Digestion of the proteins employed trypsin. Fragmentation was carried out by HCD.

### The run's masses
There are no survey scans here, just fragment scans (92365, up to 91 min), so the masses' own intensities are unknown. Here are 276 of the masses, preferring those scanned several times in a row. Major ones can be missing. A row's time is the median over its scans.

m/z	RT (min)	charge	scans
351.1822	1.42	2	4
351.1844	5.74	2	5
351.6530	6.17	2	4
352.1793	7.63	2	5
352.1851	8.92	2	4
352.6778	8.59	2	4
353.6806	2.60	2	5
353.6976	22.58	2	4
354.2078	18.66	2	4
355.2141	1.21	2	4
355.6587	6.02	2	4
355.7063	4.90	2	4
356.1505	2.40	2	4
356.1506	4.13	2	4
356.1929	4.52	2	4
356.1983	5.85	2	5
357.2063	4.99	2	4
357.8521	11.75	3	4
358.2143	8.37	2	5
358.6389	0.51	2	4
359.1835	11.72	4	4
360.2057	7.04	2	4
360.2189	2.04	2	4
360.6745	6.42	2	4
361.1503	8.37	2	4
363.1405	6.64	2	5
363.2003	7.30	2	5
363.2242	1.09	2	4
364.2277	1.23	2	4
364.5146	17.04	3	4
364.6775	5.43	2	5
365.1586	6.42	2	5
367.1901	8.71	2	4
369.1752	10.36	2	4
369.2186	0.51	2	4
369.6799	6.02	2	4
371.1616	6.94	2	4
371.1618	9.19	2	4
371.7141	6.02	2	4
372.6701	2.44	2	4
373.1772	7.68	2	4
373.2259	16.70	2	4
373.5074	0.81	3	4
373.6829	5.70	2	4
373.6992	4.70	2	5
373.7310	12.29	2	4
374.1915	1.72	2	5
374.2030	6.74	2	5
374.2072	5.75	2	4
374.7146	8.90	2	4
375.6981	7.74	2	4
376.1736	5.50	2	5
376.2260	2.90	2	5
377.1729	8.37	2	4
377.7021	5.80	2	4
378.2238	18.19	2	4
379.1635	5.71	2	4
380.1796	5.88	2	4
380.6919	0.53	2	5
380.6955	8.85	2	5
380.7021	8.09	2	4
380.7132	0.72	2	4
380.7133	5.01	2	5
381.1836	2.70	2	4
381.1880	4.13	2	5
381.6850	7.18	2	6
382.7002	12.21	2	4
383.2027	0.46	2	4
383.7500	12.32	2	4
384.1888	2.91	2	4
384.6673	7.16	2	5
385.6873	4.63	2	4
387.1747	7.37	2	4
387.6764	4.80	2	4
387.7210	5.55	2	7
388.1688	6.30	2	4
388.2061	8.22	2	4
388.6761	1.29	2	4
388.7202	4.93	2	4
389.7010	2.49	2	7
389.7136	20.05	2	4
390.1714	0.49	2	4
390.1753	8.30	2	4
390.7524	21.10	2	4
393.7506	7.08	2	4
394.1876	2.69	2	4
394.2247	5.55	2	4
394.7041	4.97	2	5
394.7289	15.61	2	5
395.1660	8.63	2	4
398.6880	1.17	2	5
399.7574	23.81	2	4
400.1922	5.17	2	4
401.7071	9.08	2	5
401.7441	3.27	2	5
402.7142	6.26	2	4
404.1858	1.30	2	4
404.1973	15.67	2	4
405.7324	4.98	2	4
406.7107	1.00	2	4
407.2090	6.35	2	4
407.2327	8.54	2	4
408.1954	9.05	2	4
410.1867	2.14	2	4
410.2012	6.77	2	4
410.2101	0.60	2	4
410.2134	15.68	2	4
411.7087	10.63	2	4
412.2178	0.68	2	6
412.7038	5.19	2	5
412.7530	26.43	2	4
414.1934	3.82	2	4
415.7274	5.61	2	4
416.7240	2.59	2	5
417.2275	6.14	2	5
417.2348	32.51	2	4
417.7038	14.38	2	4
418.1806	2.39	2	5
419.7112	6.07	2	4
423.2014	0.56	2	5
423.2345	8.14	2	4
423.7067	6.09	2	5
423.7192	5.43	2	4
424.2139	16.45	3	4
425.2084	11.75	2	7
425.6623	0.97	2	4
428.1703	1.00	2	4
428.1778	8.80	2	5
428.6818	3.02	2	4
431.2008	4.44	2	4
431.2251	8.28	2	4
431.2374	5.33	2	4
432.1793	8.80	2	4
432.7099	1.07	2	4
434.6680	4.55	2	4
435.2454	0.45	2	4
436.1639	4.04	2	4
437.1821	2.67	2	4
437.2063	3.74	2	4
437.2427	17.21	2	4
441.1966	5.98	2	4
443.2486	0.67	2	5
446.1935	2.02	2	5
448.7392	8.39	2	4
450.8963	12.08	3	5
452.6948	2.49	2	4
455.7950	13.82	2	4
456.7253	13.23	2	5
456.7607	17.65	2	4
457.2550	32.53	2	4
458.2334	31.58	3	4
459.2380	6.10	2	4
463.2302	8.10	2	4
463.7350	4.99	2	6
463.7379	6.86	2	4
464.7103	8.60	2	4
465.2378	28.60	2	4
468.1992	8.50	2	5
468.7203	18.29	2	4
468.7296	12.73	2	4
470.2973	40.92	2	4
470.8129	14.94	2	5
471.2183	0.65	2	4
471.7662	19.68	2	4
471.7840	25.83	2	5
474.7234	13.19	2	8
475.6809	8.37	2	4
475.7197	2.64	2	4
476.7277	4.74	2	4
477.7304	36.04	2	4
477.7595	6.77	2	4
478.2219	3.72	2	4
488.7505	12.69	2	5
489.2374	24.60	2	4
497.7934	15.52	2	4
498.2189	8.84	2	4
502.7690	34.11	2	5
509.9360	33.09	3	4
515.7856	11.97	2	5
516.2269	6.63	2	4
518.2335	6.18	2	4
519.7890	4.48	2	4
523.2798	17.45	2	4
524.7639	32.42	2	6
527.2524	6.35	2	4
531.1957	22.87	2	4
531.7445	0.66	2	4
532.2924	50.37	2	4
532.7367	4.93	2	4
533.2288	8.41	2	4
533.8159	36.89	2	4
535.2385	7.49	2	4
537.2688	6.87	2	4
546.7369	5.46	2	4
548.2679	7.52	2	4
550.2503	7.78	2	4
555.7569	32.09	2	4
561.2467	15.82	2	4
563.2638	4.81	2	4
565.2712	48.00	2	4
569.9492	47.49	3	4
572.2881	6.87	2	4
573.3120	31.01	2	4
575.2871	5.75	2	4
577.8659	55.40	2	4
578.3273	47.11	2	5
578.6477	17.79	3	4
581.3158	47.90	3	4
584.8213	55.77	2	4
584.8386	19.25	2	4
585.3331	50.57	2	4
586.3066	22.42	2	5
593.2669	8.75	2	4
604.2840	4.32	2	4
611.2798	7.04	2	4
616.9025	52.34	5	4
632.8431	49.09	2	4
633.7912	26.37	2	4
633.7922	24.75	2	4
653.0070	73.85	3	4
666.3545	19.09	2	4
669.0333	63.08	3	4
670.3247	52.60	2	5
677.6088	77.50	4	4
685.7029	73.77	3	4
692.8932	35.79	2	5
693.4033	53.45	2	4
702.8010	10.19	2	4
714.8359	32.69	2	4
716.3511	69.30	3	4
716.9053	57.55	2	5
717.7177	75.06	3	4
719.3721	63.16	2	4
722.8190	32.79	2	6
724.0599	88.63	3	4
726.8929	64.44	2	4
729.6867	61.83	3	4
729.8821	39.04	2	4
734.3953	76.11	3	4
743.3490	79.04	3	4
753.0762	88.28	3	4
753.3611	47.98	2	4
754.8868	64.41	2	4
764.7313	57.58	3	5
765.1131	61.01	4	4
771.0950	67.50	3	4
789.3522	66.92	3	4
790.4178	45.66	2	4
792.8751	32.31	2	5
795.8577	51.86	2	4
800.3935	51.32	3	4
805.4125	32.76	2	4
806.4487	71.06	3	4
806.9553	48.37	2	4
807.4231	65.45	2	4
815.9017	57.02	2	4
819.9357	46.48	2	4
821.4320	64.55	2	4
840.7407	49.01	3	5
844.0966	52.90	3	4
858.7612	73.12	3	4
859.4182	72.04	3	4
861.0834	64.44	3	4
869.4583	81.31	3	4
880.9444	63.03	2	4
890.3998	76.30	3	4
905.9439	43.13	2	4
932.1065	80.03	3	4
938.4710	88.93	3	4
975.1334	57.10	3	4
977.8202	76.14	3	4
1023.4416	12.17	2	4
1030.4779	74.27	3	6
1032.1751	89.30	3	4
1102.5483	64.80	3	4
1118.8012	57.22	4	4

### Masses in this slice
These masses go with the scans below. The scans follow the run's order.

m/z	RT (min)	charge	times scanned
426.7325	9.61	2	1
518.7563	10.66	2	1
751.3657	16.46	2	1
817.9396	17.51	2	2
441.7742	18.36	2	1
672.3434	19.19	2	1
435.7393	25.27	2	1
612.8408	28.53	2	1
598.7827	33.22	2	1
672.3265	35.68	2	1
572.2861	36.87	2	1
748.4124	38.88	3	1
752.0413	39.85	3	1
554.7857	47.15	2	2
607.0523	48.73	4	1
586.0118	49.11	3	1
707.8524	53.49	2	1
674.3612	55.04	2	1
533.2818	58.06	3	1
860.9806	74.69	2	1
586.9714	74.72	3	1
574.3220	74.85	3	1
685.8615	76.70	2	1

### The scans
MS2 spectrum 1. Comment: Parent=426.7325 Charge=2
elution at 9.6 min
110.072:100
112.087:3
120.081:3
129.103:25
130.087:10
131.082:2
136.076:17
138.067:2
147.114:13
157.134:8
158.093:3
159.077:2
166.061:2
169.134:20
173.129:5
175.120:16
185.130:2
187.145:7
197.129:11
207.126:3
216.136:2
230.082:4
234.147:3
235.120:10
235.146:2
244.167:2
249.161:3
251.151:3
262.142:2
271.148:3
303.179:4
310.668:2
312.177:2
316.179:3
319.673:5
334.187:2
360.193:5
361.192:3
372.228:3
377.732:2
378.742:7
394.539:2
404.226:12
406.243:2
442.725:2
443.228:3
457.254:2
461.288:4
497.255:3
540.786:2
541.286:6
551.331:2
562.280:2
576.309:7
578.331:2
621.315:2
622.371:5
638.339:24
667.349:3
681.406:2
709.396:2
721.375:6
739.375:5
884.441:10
Top candidate: no confident match

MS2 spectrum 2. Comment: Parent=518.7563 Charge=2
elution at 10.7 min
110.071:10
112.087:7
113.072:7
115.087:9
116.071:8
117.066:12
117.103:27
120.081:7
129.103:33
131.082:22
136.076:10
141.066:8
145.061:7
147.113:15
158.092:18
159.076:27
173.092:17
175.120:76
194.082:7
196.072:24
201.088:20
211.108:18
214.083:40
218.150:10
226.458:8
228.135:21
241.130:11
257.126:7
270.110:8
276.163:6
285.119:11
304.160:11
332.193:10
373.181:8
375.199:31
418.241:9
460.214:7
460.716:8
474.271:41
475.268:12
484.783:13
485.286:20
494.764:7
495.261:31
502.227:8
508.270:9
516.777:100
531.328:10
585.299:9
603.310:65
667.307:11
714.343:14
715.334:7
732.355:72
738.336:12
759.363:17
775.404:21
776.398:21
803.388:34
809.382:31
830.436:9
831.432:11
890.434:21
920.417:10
Top candidate: VQAAGDYNAK (0.99)
Annotated peaks: 147.11: y1; 218.15: y2; 332.19: y3; 495.26: y4; 667.31: y6; 738.34: y7; 809.38: y8; 228.14: b2; 129.10: y1-H2O; 920.42: y9-NH3; 460.21: y9-H2O++; 460.72: y9-NH3++; 211.11: b2-NH3; 136.08: imm. Y

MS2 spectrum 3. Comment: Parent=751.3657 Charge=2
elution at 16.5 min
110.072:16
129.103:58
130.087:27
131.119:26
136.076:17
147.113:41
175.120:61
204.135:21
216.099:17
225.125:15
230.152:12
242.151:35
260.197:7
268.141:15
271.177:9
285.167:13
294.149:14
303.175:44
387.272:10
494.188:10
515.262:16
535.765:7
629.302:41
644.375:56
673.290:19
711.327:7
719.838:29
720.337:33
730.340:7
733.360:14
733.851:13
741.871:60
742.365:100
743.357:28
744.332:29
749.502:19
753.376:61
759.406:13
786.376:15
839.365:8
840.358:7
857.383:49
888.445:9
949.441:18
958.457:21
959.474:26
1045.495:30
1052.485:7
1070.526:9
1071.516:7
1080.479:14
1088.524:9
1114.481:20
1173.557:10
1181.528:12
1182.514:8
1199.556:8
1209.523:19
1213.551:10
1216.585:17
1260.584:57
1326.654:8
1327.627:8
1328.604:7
Top candidate: IQSQSTIDNPDQR (0.99)
Annotated peaks: 175.12: y1; 303.18: y2; 515.26: y4; 629.30: y5; 744.33: y6; 958.46: y8; 1045.50: y9; 1173.56: y10; 1260.58: y11; 242.15: b2; 1199.56: b11; 1327.63: b12; 225.13: b2-NH3; 742.37: prec-H2O++
Probably mixed in: QRQEAEDAGEVLR [z=2] - 285.17: b2; 387.27: y3; 644.38: y6; 759.41: y7; 857.38: b7; 888.45: y8; 1088.52: y10; 1114.48: b10; 1213.55: b11; 1216.59: y11

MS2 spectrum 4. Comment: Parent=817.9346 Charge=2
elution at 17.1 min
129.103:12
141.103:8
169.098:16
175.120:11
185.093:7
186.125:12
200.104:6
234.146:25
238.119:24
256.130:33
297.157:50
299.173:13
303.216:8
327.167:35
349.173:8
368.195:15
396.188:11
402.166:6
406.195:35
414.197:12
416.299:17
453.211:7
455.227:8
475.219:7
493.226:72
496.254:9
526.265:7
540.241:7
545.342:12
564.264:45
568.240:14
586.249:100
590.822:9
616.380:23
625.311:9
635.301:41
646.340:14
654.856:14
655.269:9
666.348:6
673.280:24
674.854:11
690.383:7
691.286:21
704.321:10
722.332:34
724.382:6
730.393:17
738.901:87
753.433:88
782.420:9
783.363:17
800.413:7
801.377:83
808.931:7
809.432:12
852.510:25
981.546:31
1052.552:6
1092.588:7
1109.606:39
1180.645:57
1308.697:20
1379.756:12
Top candidate: ASPAQAQEVHAELRK (0.99)
Annotated peaks: 303.22: y2; 416.30: y3; 545.34: y4; 616.38: y5; 753.43: y6; 852.51: y7; 981.55: y8; 1109.61: y9; 1180.65: y10; 590.82: y10++; 1308.70: y11; 654.86: y11++; 1379.76: y12; 690.38: y12++; 738.90: y13++; 782.42: y14++; 256.13: b3; 327.17: b4; 455.23: b5; 526.27: b6; 783.36: b8; 129.10: y1-H2O; 1092.59: y9-NH3; 646.34: y11-NH3++; 730.39: y13-NH3++; 238.12: b3-H2O; 299.17: a4; 808.93: prec-H2O++; 809.43: prec-NH3++; 141.10: int. PA-CO; 169.10: int. PA; 185.09: int. SP; 200.10: int. AQ; 297.16: int. PAQ; 368.20: int. PAQA; 496.25: int. PAQAQ

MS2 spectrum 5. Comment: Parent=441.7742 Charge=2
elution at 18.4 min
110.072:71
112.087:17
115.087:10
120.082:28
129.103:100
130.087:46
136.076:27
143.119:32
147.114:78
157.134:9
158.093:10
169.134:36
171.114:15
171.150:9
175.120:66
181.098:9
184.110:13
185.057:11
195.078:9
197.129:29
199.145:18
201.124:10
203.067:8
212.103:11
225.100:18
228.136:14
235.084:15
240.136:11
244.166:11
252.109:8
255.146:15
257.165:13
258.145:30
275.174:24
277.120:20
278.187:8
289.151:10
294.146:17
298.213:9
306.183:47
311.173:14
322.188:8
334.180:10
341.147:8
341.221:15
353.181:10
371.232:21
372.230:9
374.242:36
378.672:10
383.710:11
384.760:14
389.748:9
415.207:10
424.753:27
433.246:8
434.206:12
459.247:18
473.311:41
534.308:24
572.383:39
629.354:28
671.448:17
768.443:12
Top candidate: NPVVVVQK (0.99)
Annotated peaks: 147.11: y1; 275.17: y2; 374.24: y3; 473.31: y4; 572.38: y5; 671.45: y6; 212.10: b2; 311.17: b3; 129.10: y1-H2O; 130.09: y1-NH3; 258.15: y2-NH3; 195.08: b2-NH3; 294.15: b3-NH3; 184.11: a2; 298.21: int. VVV

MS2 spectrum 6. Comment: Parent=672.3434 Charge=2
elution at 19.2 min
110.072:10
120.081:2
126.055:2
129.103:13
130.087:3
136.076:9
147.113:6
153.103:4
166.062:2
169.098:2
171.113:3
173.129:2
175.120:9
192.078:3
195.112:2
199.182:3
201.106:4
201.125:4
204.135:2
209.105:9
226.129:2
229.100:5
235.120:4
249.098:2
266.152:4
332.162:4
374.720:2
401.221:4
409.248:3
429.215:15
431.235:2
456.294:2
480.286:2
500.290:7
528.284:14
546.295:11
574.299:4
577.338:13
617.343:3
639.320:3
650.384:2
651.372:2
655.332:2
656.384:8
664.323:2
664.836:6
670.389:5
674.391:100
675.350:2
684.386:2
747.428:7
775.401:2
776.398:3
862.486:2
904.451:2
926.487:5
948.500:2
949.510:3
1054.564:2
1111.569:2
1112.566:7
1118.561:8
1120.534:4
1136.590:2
Top candidate: no confident match

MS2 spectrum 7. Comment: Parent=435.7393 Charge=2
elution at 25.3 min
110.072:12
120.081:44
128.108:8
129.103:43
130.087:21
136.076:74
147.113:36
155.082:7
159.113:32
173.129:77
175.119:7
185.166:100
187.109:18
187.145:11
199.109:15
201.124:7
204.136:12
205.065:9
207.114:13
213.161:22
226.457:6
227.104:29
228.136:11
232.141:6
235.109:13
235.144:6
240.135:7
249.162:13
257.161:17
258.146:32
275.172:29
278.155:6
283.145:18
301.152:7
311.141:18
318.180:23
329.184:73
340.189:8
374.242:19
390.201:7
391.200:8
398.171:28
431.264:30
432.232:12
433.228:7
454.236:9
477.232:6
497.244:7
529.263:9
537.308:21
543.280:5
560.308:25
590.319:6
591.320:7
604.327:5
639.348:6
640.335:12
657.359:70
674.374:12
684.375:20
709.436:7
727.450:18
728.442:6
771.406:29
Top candidate: VSFYVQK (0.99)
Annotated peaks: 147.11: y1; 275.17: y2; 374.24: y3; 537.31: y4; 684.38: y5; 771.41: y6; 187.11: b2; 497.24: b4; 129.10: y1-H2O; 130.09: y1-NH3; 257.16: y2-H2O; 258.15: y2-NH3; 159.11: a2; 391.20: int. YVQ; 398.17: int. SFY; 120.08: imm. F; 136.08: imm. Y

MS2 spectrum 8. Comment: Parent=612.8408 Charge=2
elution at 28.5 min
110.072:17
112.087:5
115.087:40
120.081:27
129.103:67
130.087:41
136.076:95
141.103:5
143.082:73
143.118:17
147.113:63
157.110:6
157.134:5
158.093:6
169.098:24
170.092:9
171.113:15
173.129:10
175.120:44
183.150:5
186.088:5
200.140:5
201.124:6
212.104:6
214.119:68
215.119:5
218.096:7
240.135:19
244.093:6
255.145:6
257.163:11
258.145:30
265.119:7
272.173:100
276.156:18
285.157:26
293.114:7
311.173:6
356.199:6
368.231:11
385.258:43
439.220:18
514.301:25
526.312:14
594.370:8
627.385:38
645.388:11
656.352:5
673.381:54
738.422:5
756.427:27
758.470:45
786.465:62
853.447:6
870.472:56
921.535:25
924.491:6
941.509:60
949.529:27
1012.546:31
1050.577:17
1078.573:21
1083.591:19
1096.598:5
Top candidate: RQALGFIYEK (0.99)
Annotated peaks: 147.11: y1; 276.16: y2; 439.22: y3; 526.31: b5; 673.38: b6; 786.47: b7; 949.53: b8; 1078.57: b9; 129.10: y1-H2O; 130.09: y1-NH3; 258.15: y2-H2O; 255.15: b5-NH3++; 656.35: b6-NH3; 645.39: a6; 758.47: a7; 921.54: a8; 1050.58: a9; 112.09: imm. R-NH3; 120.08: imm. F; 136.08: imm. Y

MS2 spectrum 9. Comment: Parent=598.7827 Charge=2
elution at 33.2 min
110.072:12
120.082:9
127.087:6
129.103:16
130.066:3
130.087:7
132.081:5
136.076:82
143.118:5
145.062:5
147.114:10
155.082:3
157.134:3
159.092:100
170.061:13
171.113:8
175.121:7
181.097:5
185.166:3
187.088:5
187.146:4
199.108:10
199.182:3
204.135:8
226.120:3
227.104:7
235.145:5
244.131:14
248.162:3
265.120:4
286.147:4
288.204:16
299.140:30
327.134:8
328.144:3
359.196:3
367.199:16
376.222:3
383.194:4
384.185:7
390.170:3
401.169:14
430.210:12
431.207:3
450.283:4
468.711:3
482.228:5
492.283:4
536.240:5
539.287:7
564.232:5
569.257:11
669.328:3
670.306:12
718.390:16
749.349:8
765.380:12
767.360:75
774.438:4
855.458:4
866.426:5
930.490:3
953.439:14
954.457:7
Top candidate: SGVWPTSDYGK (0.99)
Annotated peaks: 147.11: y1; 204.14: y2; 367.20: y3; 482.23: y4; 569.26: y5; 670.31: y6; 767.36: y7; 384.19: y7++; 953.44: y8; 145.06: b2; 244.13: b3; 430.21: b4; 129.10: y1-H2O; 130.09: y1-NH3; 749.35: y7-H2O; 468.71: y8-NH3++; 226.12: b3-H2O; 171.11: int. PT-CO; 181.10: int. PT-H2O; 199.11: int. PT; 401.17: int. PTSD; 564.23: int. PTSDY; 136.08: imm. Y; 159.09: imm. W

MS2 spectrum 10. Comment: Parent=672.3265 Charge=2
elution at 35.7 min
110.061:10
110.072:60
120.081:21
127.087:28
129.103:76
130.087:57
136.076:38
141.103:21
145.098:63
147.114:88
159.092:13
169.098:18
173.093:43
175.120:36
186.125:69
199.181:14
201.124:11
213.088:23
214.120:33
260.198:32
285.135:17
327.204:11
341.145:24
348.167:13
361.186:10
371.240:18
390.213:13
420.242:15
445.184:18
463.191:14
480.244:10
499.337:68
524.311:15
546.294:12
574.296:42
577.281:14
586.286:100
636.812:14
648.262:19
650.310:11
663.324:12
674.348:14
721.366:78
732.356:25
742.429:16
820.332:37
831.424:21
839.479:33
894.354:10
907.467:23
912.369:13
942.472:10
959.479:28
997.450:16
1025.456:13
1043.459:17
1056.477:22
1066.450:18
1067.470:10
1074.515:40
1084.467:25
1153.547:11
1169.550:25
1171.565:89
Top candidate: ATPDQVADYTLK + a sodium ion in place of a proton (+21.982 Da) (site open) (0.90)
Annotated peaks: 147.11: y1; 260.20: y2; 524.31: y4; 732.36: y6; 831.42: y7; 959.48: y8; 480.24: y8++; 1074.52: y9; 1171.57: y10; 586.29: y10++; 636.81: y11++; 173.09: b2; 1084.47: b10; 129.10: y1-H2O; 130.09: y1-NH3; 942.47: y8-NH3; 1153.55: y10-H2O; 577.28: y10-H2O++; 1066.45: b10-H2O; 145.10: a2; 663.32: prec-H2O++; 213.09: int. PD; 341.15: int. PDQ; 648.26: int. PDQVAD(na); 136.08: imm. Y

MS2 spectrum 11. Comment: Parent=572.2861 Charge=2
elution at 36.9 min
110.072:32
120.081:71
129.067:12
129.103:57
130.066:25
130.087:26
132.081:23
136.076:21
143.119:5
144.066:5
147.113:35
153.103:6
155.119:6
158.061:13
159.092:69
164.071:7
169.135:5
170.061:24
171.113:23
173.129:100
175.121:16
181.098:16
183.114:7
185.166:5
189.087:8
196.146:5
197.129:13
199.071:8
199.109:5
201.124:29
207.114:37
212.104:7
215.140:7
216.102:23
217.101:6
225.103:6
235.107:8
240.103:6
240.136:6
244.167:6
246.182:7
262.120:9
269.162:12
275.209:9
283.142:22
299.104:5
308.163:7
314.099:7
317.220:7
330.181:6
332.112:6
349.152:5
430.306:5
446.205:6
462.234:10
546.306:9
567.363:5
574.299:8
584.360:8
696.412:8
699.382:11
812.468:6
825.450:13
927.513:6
Top candidate: DTDLDVNPVR (0.75); or something else (0.25)
Annotated peaks: 175.12: y1; 584.36: y5; 699.38: y6; 812.47: y7; 927.51: y8; 332.11: b3; 199.07: b2-H2O; 314.10: b3-H2O; 189.09: a2

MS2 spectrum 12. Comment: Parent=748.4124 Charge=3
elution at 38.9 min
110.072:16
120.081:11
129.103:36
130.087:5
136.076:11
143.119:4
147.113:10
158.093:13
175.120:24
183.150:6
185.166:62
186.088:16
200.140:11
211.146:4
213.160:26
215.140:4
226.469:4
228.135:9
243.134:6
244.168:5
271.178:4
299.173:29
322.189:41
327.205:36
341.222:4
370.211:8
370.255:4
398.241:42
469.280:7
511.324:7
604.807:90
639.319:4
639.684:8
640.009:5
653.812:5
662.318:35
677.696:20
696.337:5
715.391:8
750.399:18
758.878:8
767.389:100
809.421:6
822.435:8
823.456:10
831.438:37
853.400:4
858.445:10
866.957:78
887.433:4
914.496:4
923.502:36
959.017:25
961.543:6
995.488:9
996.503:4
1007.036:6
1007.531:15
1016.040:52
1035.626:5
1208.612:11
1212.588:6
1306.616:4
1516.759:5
Top candidate: VINALAKPIDGRGEISASEFR (0.99)
Annotated peaks: 175.12: y1; 322.19: y2; 696.34: y6; 809.42: y7; 995.49: y9; 1208.61: y11; 604.81: y11++; 662.32: y12++; 767.39: y14++; 831.44: y15++; 866.96: y16++; 923.50: y17++; 959.02: y18++; 639.68: y18+++; 1016.04: y19++; 677.70: y19+++; 715.39: y20+++; 213.16: b2; 327.21: b3; 398.24: b4; 511.32: b5; 1035.63: b10; 158.09: y1-NH3; 1306.62: y12-NH3; 653.81: y12-NH3++; 1516.76: y14-NH3; 758.88: y14-NH3++; 822.44: y15-H2O++; 858.45: y16-NH3++; 914.50: y17-H2O++; 1007.04: y19-H2O++; 1007.53: y19-NH3++; 185.17: a2; 183.15: int. PI-CO; 186.09: int. NA; 200.14: int. AK; 211.15: int. PI; 215.14: int. EI-CO; 228.14: int. IN; 243.13: int. EI; 299.17: int. INA; 370.21: int. NALA; 120.08: imm. F

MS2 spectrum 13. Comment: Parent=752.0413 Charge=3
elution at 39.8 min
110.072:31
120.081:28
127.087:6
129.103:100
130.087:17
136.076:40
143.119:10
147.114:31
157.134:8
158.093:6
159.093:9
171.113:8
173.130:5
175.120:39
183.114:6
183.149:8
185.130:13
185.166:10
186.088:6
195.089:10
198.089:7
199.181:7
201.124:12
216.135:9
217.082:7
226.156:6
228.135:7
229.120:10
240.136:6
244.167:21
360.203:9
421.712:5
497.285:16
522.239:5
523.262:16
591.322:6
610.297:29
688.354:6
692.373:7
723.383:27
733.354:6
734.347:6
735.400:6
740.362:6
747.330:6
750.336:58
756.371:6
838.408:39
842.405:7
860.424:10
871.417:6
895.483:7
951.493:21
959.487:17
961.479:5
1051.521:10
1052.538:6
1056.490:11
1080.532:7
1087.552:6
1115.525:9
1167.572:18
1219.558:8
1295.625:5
Top candidate: KPGLEM(ox)STVQSELDLSYGQR (0.99)
Annotated peaks: 175.12: y1; 360.20: y3; 523.26: y4; 610.30: y5; 723.38: y6; 838.41: y7; 951.49: y8; 1080.53: y9; 1167.57: y10; 1295.63: y11; 226.16: b2; 860.42: b8; 959.49: b9; 1087.55: b10; 158.09: y1-NH3; 842.41: b8-H2O; 421.71: b8-H2O++; 136.08: imm. Y

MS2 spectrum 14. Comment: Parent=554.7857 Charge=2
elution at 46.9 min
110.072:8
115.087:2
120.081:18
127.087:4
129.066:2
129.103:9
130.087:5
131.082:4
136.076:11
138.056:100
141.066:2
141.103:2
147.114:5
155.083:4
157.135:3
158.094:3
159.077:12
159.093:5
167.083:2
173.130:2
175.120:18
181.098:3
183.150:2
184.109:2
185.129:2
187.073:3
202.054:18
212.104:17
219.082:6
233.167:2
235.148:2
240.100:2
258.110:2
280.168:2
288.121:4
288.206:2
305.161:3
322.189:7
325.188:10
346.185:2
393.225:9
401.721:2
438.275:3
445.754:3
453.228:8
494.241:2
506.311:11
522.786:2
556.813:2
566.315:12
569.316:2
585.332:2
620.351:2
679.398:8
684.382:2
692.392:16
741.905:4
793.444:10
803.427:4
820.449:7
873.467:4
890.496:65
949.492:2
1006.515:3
Top candidate: TGEQWLAFR as its M+1 isotope (0.99)
Annotated peaks: 175.12: y1; 322.19: y2; 393.23: y3; 506.31: y4; 692.39: y5; 820.45: y6; 949.49: y7; 1006.52: y8; 159.08: b2; 288.12: b3; 158.09: y1-NH3; 305.16: y2-NH3; 803.43: y6-NH3; 141.07: b2-H2O; 131.08: a2; 120.08: imm. F; 159.09: imm. W
Probably mixed in: AM(ox)PNILMFR [z=2] - 219.08: b2; 453.23: y3; 566.32: y4; 679.40: y5; 793.44: y6; 890.50: y7

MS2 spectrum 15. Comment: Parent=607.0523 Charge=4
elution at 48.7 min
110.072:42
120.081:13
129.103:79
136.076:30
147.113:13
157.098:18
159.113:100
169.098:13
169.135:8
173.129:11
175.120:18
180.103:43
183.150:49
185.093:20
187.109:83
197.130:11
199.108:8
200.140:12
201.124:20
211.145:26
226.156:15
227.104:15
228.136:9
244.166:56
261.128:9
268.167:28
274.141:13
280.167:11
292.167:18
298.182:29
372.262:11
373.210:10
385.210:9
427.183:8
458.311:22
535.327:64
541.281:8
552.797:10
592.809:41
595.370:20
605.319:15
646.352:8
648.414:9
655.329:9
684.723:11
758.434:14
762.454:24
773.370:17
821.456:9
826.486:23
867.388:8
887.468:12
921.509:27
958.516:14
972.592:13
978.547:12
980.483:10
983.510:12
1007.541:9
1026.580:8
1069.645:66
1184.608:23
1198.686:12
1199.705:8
Top candidate: LM(ox)DIDSEHLGIPEAEYHAIVR as its M+1 isotope (0.90)
Annotated peaks: 175.12: y1; 458.31: y4; 595.37: y5; 758.43: y6; 958.52: y8; 1184.61: y10; 592.81: y10++; 261.13: b2; 197.13: b2-CH4SO; 110.07: imm. H; 136.08: imm. Y

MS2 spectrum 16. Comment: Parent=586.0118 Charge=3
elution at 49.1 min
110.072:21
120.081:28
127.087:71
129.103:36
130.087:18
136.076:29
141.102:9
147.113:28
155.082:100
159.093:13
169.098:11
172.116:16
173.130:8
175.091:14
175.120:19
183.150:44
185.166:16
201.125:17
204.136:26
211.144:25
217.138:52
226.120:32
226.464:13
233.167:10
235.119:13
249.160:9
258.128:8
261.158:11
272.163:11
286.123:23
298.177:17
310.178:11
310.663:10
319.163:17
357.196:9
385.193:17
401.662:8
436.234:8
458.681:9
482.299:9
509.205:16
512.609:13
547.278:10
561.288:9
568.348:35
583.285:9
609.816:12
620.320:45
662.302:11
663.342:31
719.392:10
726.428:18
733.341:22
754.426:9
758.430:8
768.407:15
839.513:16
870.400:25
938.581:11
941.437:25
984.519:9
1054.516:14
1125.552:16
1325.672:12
Top candidate: RLLNATGIVVVPGSGFR (0.98)
Annotated peaks: 175.12: y1; 620.32: y6; 310.66: y6++; 719.39: y7; 249.16: b4++; 568.35: b5; 726.43: b7; 839.51: b8; 938.58: b9; 127.09: b2-NH3++; 272.16: int. TGI; 120.08: imm. F

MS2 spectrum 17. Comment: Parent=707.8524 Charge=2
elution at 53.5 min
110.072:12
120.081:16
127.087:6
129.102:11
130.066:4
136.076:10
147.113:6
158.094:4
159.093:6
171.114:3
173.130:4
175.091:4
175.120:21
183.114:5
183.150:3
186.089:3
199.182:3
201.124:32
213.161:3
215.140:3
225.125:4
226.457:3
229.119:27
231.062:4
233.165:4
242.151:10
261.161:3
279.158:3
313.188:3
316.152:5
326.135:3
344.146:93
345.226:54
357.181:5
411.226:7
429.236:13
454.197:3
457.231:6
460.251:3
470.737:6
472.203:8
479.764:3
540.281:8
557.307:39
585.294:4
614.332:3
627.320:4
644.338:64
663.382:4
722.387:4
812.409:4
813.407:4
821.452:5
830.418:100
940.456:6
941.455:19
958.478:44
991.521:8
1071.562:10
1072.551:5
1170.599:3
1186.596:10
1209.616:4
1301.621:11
Top candidate: IDDLQWSPDGLR (0.99)
Annotated peaks: 175.12: y1; 345.23: y3; 460.25: y4; 557.31: y5; 644.34: y6; 830.42: y7; 958.48: y8; 1071.56: y9; 1186.60: y10; 1301.62: y11; 229.12: b2; 344.15: b3; 457.23: b4; 585.29: b5; 158.09: y1-NH3; 540.28: y5-NH3; 812.41: y7-H2O; 941.46: y8-NH3; 470.74: y8-H2O++; 326.14: b3-H2O; 201.12: a2; 316.15: a3; 429.24: a4; 171.11: int. GL; 231.06: int. DD; 242.15: int. LQ; 357.18: int. DLQ; 472.20: int. DDLQ; 159.09: imm. W; 813.41: y7-H2O iso1

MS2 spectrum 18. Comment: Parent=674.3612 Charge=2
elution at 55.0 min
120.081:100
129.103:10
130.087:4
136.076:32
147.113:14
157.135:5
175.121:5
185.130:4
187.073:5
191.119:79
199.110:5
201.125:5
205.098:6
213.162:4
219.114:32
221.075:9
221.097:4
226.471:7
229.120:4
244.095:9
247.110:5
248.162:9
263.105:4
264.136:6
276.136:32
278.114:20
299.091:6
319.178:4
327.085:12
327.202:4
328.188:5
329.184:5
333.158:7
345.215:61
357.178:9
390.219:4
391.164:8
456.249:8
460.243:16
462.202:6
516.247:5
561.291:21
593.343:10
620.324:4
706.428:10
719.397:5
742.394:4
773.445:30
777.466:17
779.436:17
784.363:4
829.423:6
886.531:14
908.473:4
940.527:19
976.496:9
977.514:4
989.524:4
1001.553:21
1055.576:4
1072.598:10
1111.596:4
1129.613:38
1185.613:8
Top candidate: AFGADLVLTDPTK (0.70); or AFGADLVITDPTK (0.30)
Leucine and isoleucine cannot be told apart here.
Annotated peaks for the leading candidate: 147.11: y1; 248.16: y2; 345.22: y3; 460.24: y4; 561.29: y5; 773.45: y7; 886.53: y8; 1001.55: y9; 1072.60: y10; 1129.61: y11; 219.11: b2; 276.14: b3; 462.20: b5; 129.10: y1-H2O; 130.09: y1-NH3; 327.20: y3-H2O; 328.19: y3-NH3; 1055.58: y10-NH3; 1111.60: y11-H2O; 191.12: a2; 187.07: int. AD; 199.11: int. PT; 201.13: int. DL-CO; 205.10: int. FG; 213.16: int. LV; 229.12: int. DL; 244.10: int. GAD; 357.18: int. GADL; 391.16: int. FGAD; 120.08: imm. F

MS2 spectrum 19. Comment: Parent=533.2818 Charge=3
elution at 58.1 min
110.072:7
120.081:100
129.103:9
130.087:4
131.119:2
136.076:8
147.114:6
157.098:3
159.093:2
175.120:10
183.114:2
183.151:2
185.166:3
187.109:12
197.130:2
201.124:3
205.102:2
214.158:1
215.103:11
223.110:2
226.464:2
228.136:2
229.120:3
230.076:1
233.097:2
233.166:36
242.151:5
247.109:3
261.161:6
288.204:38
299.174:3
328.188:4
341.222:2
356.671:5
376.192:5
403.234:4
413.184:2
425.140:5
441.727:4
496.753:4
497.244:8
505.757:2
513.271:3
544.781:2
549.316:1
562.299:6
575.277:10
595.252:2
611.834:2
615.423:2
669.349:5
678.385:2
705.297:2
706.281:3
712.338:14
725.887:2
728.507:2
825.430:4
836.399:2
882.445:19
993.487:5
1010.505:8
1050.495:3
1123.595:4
Top candidate: FLDVLQGLHGDDLR (0.99)
Annotated peaks: 175.12: y1; 288.20: y2; 403.23: y3; 575.28: y5; 712.34: y6; 356.67: y6++; 825.43: y7; 882.45: y8; 441.73: y8++; 1010.51: y9; 505.76: y9++; 1123.60: y10; 562.30: y10++; 611.83: y11++; 669.35: y12++; 725.89: y13++; 261.16: b2; 376.19: b3; 993.49: y9-NH3; 496.75: y9-H2O++; 497.24: y9-NH3++; 233.17: a2; 187.11: int. DV-CO; 201.12: int. LD-CO; 214.16: int. LQ-CO; 215.10: int. DV; 229.12: int. LD; 242.15: int. LQ; 299.17: int. LQG; 328.19: int. LDV; 341.22: int. VLQ; 425.14: int. HGDD; 110.07: imm. H; 120.08: imm. F

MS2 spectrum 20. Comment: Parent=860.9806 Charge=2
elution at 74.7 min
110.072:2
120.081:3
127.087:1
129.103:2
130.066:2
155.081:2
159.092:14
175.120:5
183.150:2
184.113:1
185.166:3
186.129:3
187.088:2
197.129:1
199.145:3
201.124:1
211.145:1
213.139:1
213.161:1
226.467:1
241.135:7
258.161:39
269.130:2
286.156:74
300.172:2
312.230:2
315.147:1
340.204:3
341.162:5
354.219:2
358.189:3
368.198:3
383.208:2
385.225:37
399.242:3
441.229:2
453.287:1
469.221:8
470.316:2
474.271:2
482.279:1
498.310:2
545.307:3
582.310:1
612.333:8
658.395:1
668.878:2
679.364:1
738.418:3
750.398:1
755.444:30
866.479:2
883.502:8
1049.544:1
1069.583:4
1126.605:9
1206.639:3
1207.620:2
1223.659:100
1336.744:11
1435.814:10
Top candidate: WVVLPGWQPIAGLER (0.99)
Annotated peaks: 175.12: y1; 474.27: y4; 545.31: y5; 658.40: y6; 755.44: y7; 883.50: y8; 1069.58: y9; 1126.61: y10; 1223.66: y11; 612.33: y11++; 1336.74: y12; 668.88: y12++; 1435.81: y13; 286.16: b2; 385.23: b3; 498.31: b4; 738.42: y7-NH3; 866.48: y8-NH3; 1206.64: y11-NH3; 258.16: a2; 470.32: a4; 127.09: int. PG-CO; 155.08: int. PG; 183.15: int. LP-CO; 185.17: int. VL-CO; 199.15: int. VV; 211.15: int. LP; 213.16: int. VL; 312.23: int. VVL; 315.15: int. WQ; 341.16: int. PGW; 469.22: int. PGWQ; 679.36: int. PGWQPI; 159.09: imm. W

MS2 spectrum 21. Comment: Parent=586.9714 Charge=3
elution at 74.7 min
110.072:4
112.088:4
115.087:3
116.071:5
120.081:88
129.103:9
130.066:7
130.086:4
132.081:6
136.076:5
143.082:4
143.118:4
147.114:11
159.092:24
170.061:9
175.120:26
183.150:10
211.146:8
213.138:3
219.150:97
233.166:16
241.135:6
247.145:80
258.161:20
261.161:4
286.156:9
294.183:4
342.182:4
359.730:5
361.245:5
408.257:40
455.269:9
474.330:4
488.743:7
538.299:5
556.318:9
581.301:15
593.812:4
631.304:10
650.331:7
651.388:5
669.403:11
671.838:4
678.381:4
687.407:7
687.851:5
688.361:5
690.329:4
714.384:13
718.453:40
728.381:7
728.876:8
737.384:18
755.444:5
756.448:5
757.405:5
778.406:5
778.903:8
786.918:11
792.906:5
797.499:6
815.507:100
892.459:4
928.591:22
Top candidate: not identified

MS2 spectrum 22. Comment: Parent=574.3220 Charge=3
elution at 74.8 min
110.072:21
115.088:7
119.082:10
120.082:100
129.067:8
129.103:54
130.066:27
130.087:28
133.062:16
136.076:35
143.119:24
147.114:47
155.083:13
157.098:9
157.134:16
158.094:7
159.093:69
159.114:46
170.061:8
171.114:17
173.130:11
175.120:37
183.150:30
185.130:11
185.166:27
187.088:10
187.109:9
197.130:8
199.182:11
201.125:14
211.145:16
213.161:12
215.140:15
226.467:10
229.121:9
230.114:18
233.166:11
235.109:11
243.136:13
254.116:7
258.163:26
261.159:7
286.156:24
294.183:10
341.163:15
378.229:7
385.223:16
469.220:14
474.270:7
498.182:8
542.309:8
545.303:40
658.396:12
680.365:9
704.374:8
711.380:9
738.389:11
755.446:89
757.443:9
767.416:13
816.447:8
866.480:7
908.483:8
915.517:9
Same neutral mass as scan 20, in a different charge state and at about the same time. Recurring here: scan 20's b2, b3, y1, y4, y5, y6 and y7.
Top candidate: WVVLPGWQPIAGLER (0.99)
Annotated peaks: 175.12: y1; 474.27: y4; 545.30: y5; 658.40: y6; 755.45: y7; 378.23: y7++; 286.16: b2; 385.22: b3; 158.09: y1-NH3; 229.12: y4-NH3++; 866.48: y8-NH3; 258.16: a2; 341.16: int. PGW; 469.22: int. PGWQ; 159.09: imm. W

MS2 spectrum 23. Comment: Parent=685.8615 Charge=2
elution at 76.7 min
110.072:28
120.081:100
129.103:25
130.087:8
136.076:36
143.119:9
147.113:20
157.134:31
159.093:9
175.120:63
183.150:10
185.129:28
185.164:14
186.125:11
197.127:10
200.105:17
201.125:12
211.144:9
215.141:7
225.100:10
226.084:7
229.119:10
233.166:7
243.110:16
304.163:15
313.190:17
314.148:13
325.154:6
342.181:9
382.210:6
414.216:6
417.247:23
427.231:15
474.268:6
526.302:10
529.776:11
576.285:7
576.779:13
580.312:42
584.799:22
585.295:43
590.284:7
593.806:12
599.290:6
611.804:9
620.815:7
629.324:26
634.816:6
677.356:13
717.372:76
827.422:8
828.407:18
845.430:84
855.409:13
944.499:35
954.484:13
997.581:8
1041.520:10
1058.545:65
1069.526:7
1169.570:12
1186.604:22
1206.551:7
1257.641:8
Top candidate: LAQNVQHYLER (0.99)
Annotated peaks: 175.12: y1; 304.16: y2; 417.25: y3; 580.31: y4; 717.37: y5; 845.43: y6; 944.50: y7; 1058.55: y8; 529.78: y8++; 1186.60: y9; 593.81: y9++; 1257.64: y10; 629.32: y10++; 185.13: b2; 313.19: b3; 427.23: b4; 526.30: b5; 954.48: b8; 827.42: y6-H2O; 828.41: y6-NH3; 414.22: y6-H2O++; 1041.52: y8-NH3; 1169.57: y9-NH3; 584.80: y9-H2O++; 585.30: y9-NH3++; 620.82: y10-NH3++; 157.13: a2; 677.36: prec-NH3++; 200.11: int. AQ; 243.11: int. QN; 314.15: int. AQN; 342.18: int. QNV; 110.07: imm. H; 136.08: imm. Y

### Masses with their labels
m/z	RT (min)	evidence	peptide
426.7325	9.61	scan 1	unknown
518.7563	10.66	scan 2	VQAAGDYNAK
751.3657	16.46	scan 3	IQSQSTIDNPDQR
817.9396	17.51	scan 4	ASPAQAQEVHAELRK
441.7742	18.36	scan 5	NPVVVVQK
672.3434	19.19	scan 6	unknown
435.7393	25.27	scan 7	VSFYVQK
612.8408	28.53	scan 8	RQALGFIYEK
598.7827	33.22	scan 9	SGVWPTSDYGK
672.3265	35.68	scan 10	ATPDQVADYTLK with a sodium ion in place of a proton (+21.982 Da) (unlocalised)
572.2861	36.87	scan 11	DTDLDVNPVR (uncertain)
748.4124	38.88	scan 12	VINALAKPIDGRGEISASEFR
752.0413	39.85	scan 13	KPGLEM(ox)STVQSELDLSYGQR
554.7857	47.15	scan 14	TGEQWLAFR as its M+1 isotope
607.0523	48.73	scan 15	LM(ox)DIDSEHLGIPEAEYHAIVR as its M+1 isotope
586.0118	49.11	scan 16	RLLNATGIVVVPGSGFR
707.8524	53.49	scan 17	IDDLQWSPDGLR
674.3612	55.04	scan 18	AFGADLVLTDPTK (I or L uncertain)
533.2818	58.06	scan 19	FLDVLQGLHGDDLR
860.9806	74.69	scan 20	WVVLPGWQPIAGLER
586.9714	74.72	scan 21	unknown
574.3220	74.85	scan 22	WVVLPGWQPIAGLER
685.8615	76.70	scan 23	LAQNVQHYLER